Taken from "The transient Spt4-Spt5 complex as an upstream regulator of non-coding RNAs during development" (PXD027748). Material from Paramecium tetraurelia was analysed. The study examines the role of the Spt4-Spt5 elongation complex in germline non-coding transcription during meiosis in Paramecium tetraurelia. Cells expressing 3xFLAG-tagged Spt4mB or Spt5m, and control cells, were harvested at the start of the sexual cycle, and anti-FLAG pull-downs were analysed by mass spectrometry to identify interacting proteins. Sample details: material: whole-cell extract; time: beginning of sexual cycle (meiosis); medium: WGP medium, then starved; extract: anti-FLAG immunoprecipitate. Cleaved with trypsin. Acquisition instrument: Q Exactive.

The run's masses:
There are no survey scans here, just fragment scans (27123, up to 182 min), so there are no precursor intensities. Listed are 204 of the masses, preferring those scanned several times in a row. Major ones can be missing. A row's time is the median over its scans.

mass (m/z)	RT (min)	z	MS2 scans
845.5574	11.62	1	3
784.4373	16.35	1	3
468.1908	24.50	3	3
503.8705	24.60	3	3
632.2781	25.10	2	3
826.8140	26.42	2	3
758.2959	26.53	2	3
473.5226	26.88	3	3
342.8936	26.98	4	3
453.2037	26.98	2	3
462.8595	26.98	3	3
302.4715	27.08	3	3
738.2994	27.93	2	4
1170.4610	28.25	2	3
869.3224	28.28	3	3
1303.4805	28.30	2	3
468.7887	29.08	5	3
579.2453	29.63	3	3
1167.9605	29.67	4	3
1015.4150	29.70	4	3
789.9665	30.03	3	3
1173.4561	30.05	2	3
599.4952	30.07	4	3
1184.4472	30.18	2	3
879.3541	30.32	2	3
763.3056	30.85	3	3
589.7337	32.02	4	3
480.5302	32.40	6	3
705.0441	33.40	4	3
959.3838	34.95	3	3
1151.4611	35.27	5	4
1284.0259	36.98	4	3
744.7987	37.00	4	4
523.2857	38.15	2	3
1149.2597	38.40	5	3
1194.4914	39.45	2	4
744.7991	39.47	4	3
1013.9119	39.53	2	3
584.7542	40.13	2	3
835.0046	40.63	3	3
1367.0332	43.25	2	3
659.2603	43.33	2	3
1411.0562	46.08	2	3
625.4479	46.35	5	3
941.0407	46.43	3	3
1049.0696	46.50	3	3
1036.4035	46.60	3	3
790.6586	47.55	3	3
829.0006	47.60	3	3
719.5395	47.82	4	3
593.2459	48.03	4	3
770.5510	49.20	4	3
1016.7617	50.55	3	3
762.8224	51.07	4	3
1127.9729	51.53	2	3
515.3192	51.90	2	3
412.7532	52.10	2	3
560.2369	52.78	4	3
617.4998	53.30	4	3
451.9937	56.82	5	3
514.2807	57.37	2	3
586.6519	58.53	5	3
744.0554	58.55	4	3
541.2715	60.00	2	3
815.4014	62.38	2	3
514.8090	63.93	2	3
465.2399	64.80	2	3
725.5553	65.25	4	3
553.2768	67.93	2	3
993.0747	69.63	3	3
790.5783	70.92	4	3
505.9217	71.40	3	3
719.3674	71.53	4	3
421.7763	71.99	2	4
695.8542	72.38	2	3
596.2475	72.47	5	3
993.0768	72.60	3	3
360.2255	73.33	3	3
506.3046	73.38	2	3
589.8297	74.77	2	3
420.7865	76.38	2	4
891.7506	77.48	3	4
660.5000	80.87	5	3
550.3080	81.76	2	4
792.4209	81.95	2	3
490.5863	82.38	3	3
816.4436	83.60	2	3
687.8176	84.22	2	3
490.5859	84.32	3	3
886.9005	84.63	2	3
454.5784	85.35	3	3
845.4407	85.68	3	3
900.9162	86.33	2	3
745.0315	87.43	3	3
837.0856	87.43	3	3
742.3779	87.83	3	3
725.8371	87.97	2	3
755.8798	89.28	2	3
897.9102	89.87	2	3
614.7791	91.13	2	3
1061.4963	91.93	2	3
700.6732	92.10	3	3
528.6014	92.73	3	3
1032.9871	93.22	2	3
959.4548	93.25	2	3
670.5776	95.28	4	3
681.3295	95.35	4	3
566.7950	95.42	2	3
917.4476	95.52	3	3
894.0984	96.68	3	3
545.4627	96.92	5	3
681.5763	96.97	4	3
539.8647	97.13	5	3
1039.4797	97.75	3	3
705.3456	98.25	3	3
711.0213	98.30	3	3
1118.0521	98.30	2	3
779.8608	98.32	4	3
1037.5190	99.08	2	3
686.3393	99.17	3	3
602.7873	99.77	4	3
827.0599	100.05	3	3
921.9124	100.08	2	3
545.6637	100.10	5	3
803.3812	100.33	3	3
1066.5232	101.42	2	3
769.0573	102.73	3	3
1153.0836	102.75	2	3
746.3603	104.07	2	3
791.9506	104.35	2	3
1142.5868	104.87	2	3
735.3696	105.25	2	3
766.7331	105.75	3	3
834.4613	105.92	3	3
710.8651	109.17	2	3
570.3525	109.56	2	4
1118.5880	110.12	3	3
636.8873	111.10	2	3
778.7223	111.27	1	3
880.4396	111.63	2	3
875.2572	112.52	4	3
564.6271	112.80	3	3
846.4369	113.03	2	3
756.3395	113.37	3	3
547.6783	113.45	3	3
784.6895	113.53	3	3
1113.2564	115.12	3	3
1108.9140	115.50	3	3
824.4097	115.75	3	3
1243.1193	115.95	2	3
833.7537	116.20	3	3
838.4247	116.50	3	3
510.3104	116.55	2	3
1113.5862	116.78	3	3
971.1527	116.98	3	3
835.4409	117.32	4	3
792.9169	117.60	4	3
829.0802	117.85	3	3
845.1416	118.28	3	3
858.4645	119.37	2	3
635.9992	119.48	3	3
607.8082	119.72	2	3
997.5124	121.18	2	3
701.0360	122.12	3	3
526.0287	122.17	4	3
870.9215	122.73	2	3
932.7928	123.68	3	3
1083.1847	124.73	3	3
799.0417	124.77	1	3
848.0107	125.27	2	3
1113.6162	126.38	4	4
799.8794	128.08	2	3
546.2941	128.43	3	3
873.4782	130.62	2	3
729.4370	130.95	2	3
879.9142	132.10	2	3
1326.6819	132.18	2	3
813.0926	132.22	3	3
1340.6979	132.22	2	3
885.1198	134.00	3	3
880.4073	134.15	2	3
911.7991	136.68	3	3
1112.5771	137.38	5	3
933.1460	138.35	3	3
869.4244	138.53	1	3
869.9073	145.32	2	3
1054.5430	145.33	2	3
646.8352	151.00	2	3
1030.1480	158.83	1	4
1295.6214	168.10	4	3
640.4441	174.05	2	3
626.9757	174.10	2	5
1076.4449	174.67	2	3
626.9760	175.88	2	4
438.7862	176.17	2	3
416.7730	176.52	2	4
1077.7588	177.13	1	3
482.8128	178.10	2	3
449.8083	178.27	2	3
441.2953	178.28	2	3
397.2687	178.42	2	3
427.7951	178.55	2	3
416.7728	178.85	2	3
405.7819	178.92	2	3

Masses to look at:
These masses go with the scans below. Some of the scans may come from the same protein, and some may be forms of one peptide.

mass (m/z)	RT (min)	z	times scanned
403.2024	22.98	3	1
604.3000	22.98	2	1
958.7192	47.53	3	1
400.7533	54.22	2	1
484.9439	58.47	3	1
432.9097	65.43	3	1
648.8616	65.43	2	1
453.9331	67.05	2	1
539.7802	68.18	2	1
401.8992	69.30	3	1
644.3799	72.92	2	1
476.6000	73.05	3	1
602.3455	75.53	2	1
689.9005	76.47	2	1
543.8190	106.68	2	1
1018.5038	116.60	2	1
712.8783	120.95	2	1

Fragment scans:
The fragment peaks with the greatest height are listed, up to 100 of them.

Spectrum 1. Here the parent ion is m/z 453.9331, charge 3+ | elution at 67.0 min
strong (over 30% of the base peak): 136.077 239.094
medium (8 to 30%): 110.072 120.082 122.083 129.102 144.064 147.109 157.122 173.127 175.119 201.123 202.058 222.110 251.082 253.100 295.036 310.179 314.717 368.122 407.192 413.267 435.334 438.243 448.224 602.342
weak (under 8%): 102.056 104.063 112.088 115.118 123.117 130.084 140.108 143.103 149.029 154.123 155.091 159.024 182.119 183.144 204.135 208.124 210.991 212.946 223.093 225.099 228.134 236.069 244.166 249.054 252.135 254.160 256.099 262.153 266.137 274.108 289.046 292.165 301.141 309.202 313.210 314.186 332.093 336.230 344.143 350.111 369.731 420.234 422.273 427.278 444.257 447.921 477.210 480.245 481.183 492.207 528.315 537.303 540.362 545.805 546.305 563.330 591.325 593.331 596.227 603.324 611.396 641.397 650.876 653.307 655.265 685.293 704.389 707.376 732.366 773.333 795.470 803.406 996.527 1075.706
Identified fragments:
175.119  y1+ +R
314.717  y5++
545.805  y9++
602.342  y10++ +L
546.305  b4+
603.324  b5+ +G
732.366  b6+ +E
803.406  b7+ +A
313.210  y2-H2O+
427.278  y3-NH3+
540.362  y4-NH3+
611.396  y5-NH3+
102.056  Imm-E
112.088  Imm-R-NH3
120.082  Imm-F
Sequences that fit: {"RLFEGEALIRR": "90%"}
From: Small ribosomal subunit protein uS4 (GSPATT00000232001, Q6BFU7)

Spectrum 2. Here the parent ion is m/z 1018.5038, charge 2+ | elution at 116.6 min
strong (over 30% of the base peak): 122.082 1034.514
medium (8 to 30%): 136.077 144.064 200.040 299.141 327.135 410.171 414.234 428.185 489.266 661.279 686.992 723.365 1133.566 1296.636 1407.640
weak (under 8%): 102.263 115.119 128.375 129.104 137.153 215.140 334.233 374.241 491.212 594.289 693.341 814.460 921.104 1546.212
Identified fragments:
374.241  y3+ +NLK
489.266  y4+ +D
723.365  y6+ +SF
1034.514  y9+ +PVD
1133.566  y10+ +V
1296.636  y11+ +Y
327.135  b2+ +YY
428.185  b3+ +T
129.104  y1-H2O+
410.171  b3-H2O+
594.289  b5-H2O+
299.141  a2+
215.140  internal-TL
414.234  internal-TLAQ
661.279  internal-PVDSFD
136.077  Imm-Y
Sequences that fit: {"YYTLAQYVPVDSFDNLK": "99%"}
From: 60S ribosomal protein L31 (GSPATT00021475001, A0DXT4)

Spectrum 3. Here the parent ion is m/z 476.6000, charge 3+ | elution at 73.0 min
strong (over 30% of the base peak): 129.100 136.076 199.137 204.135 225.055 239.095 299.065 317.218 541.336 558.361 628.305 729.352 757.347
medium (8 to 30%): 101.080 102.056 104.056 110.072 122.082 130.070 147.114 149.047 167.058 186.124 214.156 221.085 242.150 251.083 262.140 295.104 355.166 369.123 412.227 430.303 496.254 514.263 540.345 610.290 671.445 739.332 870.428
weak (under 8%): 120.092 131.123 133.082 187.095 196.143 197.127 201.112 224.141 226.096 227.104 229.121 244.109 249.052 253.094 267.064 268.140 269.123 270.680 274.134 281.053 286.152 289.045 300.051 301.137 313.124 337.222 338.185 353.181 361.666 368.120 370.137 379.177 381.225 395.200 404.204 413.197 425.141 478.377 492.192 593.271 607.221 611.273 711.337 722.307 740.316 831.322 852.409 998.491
Identified fragments:
147.114  y1+ +K
204.135  y2+ +G
317.218  y3+ +I
430.303  y4+ +I
558.361  y5+ +Q
671.445  y6+ +L
286.152  b2+ +ER
514.263  b4+ +LD
628.305  b5+ +N
757.347  b6+ +E
379.177  b6++
870.428  b7+ +L
998.491  b8+ +Q
186.124  y2-H2O+
541.336  y5-NH3+
268.140  b2-H2O+
269.123  b2-NH3+
381.225  b3-H2O+
496.254  b4-H2O+
610.290  b5-H2O+
611.273  b5-NH3+
739.332  b6-H2O+
740.316  b6-NH3+
102.056  a1+
729.352  a6+
214.156  internal-LQ-CO
229.121  internal-LD
242.150  internal-LQ
Sequences that fit: {"ERLDNELQIIGK": "99%"}
From: Small ribosomal subunit protein uS4 (GSPATT00000232001, Q6BFU7)

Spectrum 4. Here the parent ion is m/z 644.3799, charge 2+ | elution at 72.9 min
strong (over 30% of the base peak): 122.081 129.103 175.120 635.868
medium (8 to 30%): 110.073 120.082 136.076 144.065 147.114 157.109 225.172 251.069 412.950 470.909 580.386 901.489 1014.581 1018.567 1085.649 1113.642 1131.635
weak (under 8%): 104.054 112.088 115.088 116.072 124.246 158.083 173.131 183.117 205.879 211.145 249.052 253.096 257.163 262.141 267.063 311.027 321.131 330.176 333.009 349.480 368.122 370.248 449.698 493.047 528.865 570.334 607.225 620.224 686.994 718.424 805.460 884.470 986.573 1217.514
Identified fragments:
175.120  y1+ +R
718.424  y6+
805.460  y7+ +S
1018.567  y9+ +VN
1131.635  y10+ +L
570.334  b5+
901.489  b8+ +PSF
1014.581  b9+ +L
1113.642  b10+ +V
157.109  y1-H2O+
257.163  y2-NH3+
370.248  y3-NH3+
884.470  b8-NH3+
986.573  a9+
1085.649  a10+
635.868  parent-NH3++
112.088  Imm-R-NH3
120.082  Imm-F
Sequences that fit: {"RLVNSPSFLVR": "99%"}
From: Small ribosomal subunit protein uS4 (GSPATT00000232001, Q6BFU7)

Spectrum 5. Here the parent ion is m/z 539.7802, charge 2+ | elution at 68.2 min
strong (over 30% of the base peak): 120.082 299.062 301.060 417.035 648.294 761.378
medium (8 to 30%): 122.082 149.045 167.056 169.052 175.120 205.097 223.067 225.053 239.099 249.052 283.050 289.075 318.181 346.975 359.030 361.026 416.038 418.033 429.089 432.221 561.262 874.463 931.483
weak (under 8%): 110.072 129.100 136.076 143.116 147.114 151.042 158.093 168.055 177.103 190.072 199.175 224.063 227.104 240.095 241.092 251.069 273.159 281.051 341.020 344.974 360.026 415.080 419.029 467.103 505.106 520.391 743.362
Identified fragments:
175.120  y1+ +R
432.221  y3+ +QE
561.262  y4+ +E
648.294  y5+ +S
761.378  y6+ +L
874.463  y7+ +L
931.483  y8+ +G
205.097  b2+ +FG
318.181  b3+ +L
158.093  y1-NH3+
743.362  y6-H2O+
177.103  a2+
120.082  Imm-F
Sequences that fit: {"FGLLSEQER": "99%"}
From: Small ribosomal subunit protein uS4 (GSPATT00000232001, Q6BFU7)

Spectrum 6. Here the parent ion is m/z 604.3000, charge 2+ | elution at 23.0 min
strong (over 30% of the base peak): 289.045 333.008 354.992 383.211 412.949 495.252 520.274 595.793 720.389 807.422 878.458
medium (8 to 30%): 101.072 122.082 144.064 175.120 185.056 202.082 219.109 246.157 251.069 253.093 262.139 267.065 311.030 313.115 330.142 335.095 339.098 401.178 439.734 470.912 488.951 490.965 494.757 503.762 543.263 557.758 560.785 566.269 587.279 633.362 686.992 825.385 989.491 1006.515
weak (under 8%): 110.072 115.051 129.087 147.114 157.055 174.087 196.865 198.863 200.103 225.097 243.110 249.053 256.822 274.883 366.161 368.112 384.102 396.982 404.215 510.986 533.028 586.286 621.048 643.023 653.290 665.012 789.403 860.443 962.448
Identified fragments:
175.120  y1+ +R
246.157  y2+ +A
383.211  y3+ +H
520.274  y4+ +H
633.362  y5+ +I
720.389  y6+ +S
807.422  y7+ +S
404.215  y7++
878.458  y8+ +A
439.734  y8++
1006.515  y9+ +Q
503.762  y9++
560.785  y10++ +N
202.082  b2+ +SN
330.142  b3+ +Q
401.178  b4+ +A
825.385  b8+
962.448  b9+ +H
860.443  y8-H2O+
989.491  y9-NH3+
494.757  y9-H2O++
495.252  y9-NH3++
185.056  b2-NH3+
313.115  b3-NH3+
174.087  a2+
595.793  parent-NH3++
200.103  internal-QA
243.110  internal-NQ
101.072  Imm-Q
110.072  Imm-H
Sequences that fit: {"SNQASSIHHAR": "99%"}
From: Small ribosomal subunit protein uS4 (GSPATT00000232001, Q6BFU7)

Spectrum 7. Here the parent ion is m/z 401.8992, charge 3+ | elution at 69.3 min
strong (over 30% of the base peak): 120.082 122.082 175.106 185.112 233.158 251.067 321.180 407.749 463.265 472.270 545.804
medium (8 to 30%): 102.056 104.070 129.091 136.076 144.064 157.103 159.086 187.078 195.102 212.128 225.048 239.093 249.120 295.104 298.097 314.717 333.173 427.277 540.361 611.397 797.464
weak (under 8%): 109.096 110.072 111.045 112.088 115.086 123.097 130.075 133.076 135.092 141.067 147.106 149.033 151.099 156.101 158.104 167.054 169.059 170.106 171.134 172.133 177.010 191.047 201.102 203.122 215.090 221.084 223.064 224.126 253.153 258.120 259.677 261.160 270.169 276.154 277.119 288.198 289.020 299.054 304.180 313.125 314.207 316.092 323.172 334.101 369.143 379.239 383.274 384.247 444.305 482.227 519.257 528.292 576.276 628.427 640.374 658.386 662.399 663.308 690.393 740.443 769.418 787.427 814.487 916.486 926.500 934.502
Identified fragments:
444.305  y3+ +IRR
628.427  y5+ +AL
314.717  y5++
379.239  y6++ +E
814.487  y7+ +G
407.749  y7++
472.270  y8++ +E
545.804  y9++ +F
261.160  b2+ +LF
427.277  y3-NH3+
540.361  y4-NH3+
611.397  y5-NH3+
740.443  y6-NH3+
797.464  y7-NH3+
926.500  y8-NH3+
463.265  y8-H2O++
277.119  internal-FE
383.274  internal-LIR
102.056  Imm-E
112.088  Imm-R-NH3
120.082  Imm-F
Sequences that fit: {"LFEGEALIRR": "99%"}
From: Small ribosomal subunit protein uS4 (GSPATT00000232001, Q6BFU7)

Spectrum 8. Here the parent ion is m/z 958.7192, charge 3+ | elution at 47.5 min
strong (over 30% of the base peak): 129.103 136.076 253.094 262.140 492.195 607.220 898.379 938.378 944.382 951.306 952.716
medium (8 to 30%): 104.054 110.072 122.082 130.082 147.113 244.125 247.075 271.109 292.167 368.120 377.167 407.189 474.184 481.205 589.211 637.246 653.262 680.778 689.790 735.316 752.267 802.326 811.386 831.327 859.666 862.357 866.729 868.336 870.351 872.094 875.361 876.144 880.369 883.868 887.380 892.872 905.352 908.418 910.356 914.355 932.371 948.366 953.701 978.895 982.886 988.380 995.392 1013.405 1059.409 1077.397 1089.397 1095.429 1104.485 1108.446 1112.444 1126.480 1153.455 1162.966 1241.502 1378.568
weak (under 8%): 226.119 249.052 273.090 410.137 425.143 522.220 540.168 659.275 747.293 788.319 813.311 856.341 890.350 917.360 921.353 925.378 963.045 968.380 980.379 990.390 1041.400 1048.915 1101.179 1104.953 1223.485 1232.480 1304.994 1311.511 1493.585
Identified fragments: nothing assigned
Sequences that fit: no reliable match

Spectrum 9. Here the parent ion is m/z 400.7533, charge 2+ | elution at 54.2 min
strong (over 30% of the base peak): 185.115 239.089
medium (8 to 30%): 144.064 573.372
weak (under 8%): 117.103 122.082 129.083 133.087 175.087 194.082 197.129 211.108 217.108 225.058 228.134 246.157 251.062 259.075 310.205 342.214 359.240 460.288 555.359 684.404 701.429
Identified fragments:
246.157  y2+ +AR
359.240  y3+ +L
460.288  y4+ +T
573.372  y5+ +L
701.429  y6+ +Q
228.134  b2+ +VQ
342.214  y3-NH3+
684.404  y6-NH3+
211.108  b2-NH3+
Sequences that fit: {"VQLTLAR": "99%"}
From: Small ribosomal subunit protein uS4 (GSPATT00000232001, Q6BFU7)

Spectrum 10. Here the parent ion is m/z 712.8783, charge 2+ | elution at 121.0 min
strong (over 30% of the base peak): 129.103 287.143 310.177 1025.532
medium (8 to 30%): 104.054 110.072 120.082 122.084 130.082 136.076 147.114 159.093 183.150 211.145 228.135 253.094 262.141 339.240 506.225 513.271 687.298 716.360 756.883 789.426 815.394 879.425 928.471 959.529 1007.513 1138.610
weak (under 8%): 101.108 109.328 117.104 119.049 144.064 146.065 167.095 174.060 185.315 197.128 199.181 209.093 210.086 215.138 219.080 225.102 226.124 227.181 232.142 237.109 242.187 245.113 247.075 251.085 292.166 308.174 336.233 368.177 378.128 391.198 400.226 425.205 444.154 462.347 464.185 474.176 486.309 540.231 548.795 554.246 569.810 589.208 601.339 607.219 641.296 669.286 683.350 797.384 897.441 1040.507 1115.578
Identified fragments:
147.114  y1+ +K
310.177  y2+ +Y
425.205  y3+ +D
540.231  y4+ +D
687.298  y5+ +F
815.394  y6+ +K
928.471  y7+ +I
1025.532  y8+ +P
513.271  y8++
1138.610  y9+ +L
569.810  y9++
174.060  b1+ +[Acetyl]-M
287.143  b2+ +I
400.226  b3+ +L
1115.578  b9+
129.103  y1-H2O+
292.166  y2-H2O+
669.286  y5-H2O+
797.384  y6-H2O+
1007.513  y8-H2O+
146.065  a1+
183.150  internal-LP-CO
211.145  internal-LP
242.187  internal-IK
339.240  internal-PIK
378.128  internal-FDD
391.198  internal-KFD
486.309  internal-PIKF
506.225  internal-KFDD
601.339  internal-PIKFD
716.360  internal-PIKFDD
101.108  Imm-K
104.054  Imm-M
120.082  Imm-F
136.076  Imm-Y
Sequences that fit: {"[Acetyl]-MILPIKFDDYK": "99%"}
From: Trichohyalin-plectin-homology domain-containing protein (GSPATT00033162001, A0BXP2)

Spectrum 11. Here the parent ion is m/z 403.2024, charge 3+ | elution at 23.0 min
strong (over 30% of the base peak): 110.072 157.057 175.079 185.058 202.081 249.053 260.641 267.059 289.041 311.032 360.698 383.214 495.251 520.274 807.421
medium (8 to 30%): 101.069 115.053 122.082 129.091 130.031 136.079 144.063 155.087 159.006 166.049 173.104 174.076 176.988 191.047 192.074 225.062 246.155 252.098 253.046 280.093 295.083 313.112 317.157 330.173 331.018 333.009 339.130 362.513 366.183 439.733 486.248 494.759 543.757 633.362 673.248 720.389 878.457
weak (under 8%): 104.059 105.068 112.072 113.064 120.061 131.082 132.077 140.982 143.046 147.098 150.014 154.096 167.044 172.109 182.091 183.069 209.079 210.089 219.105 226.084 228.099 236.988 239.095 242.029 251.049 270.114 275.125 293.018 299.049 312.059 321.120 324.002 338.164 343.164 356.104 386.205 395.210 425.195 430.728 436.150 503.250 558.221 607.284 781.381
Same neutral mass as scan 6, in a different charge state and at about the same time. Shared peaks include that scan's y2+, y3+, y4+, y5+, y6+, y7+, y8+ and y8++.
Identified fragments:
246.155  y2+ +AR
383.214  y3+ +H
520.274  y4+ +H
260.641  y4++
633.362  y5+ +I
720.389  y6+ +S
360.698  y6++
807.421  y7+ +S
878.457  y8+ +A
439.733  y8++
202.081  b2+ +SN
503.250  y4-NH3+
395.210  y7-H2O++
430.728  y8-H2O++
494.759  y9-H2O++
495.251  y9-NH3++
185.058  b2-NH3+
313.112  b3-NH3+
275.125  internal-HH
101.069  Imm-Q
110.072  Imm-H
Sequences that fit: {"SNQASSIHHAR": "99%"}
From: Small ribosomal subunit protein uS4 (GSPATT00000232001, Q6BFU7)

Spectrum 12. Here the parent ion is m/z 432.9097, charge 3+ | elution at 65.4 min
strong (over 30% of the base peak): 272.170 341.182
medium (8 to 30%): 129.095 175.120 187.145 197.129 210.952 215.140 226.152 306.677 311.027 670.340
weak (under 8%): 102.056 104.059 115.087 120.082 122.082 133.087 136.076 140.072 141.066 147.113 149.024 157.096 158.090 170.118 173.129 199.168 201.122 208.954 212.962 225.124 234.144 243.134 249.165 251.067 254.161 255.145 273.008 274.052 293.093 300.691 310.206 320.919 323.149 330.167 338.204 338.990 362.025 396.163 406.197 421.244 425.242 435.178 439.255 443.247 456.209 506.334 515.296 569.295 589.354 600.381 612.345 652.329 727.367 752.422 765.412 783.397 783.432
Identified fragments:
175.120  y1+ +R
272.170  y2+ +P
515.296  y4+ +KD
612.345  y5+ +P
306.677  y5++
727.367  y6+ +D
243.134  b2+ +EL
158.090  y1-NH3+
254.161  y2-H2O+
255.145  y2-NH3+
225.124  b2-H2O+
338.204  b3-H2O+
439.255  b4-H2O+
102.056  a1+
215.140  a2+
330.167  internal-TLD
341.182  internal-DPK
443.247  internal-LTLD
456.209  internal-DPKD
Sequences that fit: {"ELLTLDPKDPR": "99%"}
From: Small ribosomal subunit protein uS4 (GSPATT00000232001, Q6BFU7)

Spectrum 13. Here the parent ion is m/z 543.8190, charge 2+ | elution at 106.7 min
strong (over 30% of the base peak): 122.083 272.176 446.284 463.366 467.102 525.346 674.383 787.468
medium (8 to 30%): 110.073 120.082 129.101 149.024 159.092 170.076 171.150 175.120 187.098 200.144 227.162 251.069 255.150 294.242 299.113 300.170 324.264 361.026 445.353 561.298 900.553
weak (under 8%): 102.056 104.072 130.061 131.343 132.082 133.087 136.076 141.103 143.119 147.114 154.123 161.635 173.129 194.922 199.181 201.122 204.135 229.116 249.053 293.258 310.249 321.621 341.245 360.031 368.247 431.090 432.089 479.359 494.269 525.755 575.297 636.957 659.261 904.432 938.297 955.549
Identified fragments:
175.120  y1+ +R
561.298  y5+
674.383  y6+ +L
787.468  y7+ +I
900.553  y8+ +I
300.170  b2+ +WI
272.176  a2+
159.092  Imm-W
Sequences that fit: {"WIILDSALR": "75%", "another sequence or form": "25%"}
From: ubiquitinyl hydrolase 1 (GSPATT00018191001, A0DLF7), if the peptide is right

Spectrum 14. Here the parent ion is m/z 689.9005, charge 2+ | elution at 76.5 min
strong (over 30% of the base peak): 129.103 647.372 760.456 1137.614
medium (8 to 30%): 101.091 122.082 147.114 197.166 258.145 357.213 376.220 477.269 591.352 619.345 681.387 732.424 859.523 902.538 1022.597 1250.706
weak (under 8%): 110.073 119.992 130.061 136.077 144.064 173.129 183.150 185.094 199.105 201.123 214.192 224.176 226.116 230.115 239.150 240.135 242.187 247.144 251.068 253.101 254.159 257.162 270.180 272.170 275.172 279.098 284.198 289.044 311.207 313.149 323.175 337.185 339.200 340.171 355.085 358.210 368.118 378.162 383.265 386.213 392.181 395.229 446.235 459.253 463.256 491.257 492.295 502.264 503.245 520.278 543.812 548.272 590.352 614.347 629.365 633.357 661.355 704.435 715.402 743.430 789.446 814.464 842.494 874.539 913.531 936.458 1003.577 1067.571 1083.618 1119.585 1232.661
Identified fragments:
147.114  y1+ +K
275.172  y2+ +Q
376.220  y3+ +T
477.269  y4+ +T
590.352  y5+ +L
647.372  y6+ +G
760.456  y7+ +L
859.523  y8+ +V
1022.597  y9+ +Y
1137.614  y10+ +D
1250.706  y11+ +L
242.187  b2+ +KL
357.213  b3+ +D
520.278  b4+ +Y
619.345  b5+ +V
732.424  b6+ +L
789.446  b7+ +G
395.229  b7++
902.538  b8+ +L
1003.577  b9+ +T
129.103  y1-H2O+
257.162  y2-H2O+
258.145  y2-NH3+
358.210  y3-H2O+
459.253  y4-H2O+
629.365  y6-H2O+
743.430  y7-NH3+
842.494  y8-NH3+
224.176  b2-H2O+
339.200  b3-H2O+
502.264  b4-H2O+
503.245  b4-NH3+
715.402  b6-NH3+
543.812  b10-H2O++
214.192  a2+
591.352  a5+
704.435  a6+
874.539  a8+
681.387  parent-NH3++
230.115  internal-TQ
270.180  internal-VLG
279.098  internal-DY
284.198  internal-LGL
383.265  internal-VLGL
392.181  internal-LDY
136.077  Imm-Y
Sequences that fit: {"KLDYVLGLTTQK": "99%"}
From: Small ribosomal subunit protein uS4 (GSPATT00000232001, Q6BFU7)

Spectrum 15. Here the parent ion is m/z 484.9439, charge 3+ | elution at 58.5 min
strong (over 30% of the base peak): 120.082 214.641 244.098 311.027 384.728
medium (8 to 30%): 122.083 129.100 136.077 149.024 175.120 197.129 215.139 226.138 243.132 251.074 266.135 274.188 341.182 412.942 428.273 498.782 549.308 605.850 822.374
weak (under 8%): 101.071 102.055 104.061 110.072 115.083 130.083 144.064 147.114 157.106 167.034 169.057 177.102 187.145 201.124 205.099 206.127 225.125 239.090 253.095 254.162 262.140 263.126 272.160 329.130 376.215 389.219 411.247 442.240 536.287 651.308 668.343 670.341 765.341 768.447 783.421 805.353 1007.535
Relative to scan 12, this peptide measures about 156.10 Da heavier. Recurring here: scan 12's b2+ and y1+. Moved by the same mass, divided by the ion's charge: that scan's y2+ to 428.273 (y3+ here), y5+ to 768.447 (y6+ here), y5++ to 384.728 (y6++ here).
Identified fragments:
175.120  y1+ +R
428.273  y3+ +PR
214.641  y3++
768.447  y6+ +PKD
384.728  y6++
442.240  y7++ +D
498.782  y8++ +L
549.308  y9++ +T
605.850  y10++ +L
243.132  b2+ +EL
411.247  y3-NH3+
206.127  y3-NH3++
376.215  y6-NH3++
225.125  b2-H2O+
1007.535  b9-H2O+
102.055  a1+
215.139  a2+
254.162  internal-PR
341.182  internal-DPK
Sequences that fit: {"ELLTLDPKDPRR": "99%"}
From: Small ribosomal subunit protein uS4 (GSPATT00000232001, Q6BFU7)

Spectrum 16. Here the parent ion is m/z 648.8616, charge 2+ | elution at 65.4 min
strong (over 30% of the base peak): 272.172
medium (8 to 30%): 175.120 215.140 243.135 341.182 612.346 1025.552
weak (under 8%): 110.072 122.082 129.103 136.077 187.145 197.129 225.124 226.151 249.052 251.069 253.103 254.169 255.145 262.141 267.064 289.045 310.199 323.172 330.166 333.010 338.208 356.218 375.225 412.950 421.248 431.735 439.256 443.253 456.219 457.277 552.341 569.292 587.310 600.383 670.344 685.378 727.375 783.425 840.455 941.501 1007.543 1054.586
The same neutral mass as scan 12, at another charge and at about the same time. The peaks in common include that scan's b2+, y1+, y2+, y5+ and y6+.
Identified fragments:
175.120  y1+ +R
272.172  y2+ +P
612.346  y5+ +PKD
727.375  y6+ +D
840.455  y7+ +L
941.501  y8+ +T
1054.586  y9+ +L
243.135  b2+ +EL
356.218  b3+ +L
685.378  b6+ +TLD
1025.552  b9+ +PKD
255.145  y2-NH3+
225.124  b2-H2O+
338.208  b3-H2O+
439.256  b4-H2O+
552.341  b5-H2O+
1007.543  b9-H2O+
215.140  a2+
330.166  internal-TLD
341.182  internal-DPK
443.253  internal-LTLD
Sequences that fit: {"ELLTLDPKDPR": "99%"}
From: Small ribosomal subunit protein uS4 (GSPATT00000232001, Q6BFU7)

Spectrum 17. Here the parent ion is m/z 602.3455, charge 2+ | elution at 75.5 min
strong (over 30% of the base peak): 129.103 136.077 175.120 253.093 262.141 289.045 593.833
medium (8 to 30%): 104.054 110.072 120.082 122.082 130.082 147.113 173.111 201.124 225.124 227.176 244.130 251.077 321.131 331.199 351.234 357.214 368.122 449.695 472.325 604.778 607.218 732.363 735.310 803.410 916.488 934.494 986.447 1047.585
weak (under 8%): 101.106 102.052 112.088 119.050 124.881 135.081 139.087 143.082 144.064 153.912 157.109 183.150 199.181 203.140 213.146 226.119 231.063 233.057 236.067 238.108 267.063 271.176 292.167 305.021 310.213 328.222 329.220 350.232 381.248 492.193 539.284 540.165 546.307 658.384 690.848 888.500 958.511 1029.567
Against scan 1, the neutral mass is about 156.10 Da lighter. Recurring here: scan 1's b4+, b6+, b7+ and y1+.
Identified fragments:
175.120  y1+ +R
472.325  y4+ +ALI
658.384  y6+ +GE
934.494  y8+ +FE
1047.585  y9+ +L
546.307  b4+
732.363  b6+ +GE
803.410  b7+ +A
916.488  b8+ +L
1029.567  b9+ +I
157.109  y1-H2O+
271.176  y2-NH3+
888.500  a8+
593.833  parent-NH3++
112.088  Imm-R-NH3
120.082  Imm-F
Sequences that fit: {"RLFEGEALIR": "99%"}
From: Small ribosomal subunit protein uS4 (GSPATT00000232001, Q6BFU7)

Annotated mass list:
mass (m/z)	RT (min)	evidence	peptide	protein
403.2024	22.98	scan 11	SNQASSIHHAR	Small ribosomal subunit protein uS4 (Q6BFU7)
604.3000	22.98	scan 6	SNQASSIHHAR	Small ribosomal subunit protein uS4 (Q6BFU7)
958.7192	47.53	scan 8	unknown	-
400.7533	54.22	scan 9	VQLTLAR	Small ribosomal subunit protein uS4 (Q6BFU7)
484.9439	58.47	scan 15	ELLTLDPKDPRR	Small ribosomal subunit protein uS4 (Q6BFU7)
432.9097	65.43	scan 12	ELLTLDPKDPR	Small ribosomal subunit protein uS4 (Q6BFU7)
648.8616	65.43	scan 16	ELLTLDPKDPR	Small ribosomal subunit protein uS4 (Q6BFU7)
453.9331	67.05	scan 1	RLFEGEALIRR	Small ribosomal subunit protein uS4 (Q6BFU7)
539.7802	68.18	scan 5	FGLLSEQER	Small ribosomal subunit protein uS4 (Q6BFU7)
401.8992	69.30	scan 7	LFEGEALIRR	Small ribosomal subunit protein uS4 (Q6BFU7)
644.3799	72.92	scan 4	RLVNSPSFLVR	Small ribosomal subunit protein uS4 (Q6BFU7)
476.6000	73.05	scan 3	ERLDNELQIIGK	Small ribosomal subunit protein uS4 (Q6BFU7)
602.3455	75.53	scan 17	RLFEGEALIR	Small ribosomal subunit protein uS4 (Q6BFU7)
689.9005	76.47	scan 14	KLDYVLGLTTQK	Small ribosomal subunit protein uS4 (Q6BFU7)
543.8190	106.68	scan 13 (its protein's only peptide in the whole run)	WIILDSALR (uncertain)	ubiquitinyl hydrolase 1 (A0DLF7), if the peptide is right (rests on one peptide)
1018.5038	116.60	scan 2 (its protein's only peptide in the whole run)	YYTLAQYVPVDSFDNLK	60S ribosomal protein L31 (A0DXT4) (rests on one peptide)
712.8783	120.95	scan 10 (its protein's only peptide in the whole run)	[Acetyl]-MILPIKFDDYK	Trichohyalin-plectin-homology domain-containing protein (A0BXP2) (rests on one peptide)

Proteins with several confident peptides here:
- Scans 1, 3, 4, 5, 6, 7, 9, 11, 12, 14, 15, 16 and 17: 11 peptides of Small ribosomal subunit protein uS4 (GSPATT00000232001, Q6BFU7). These scans cover residues 22-33, 45-51, 58-79, 83-103, 116-126 and 139-149 of its 186 residues.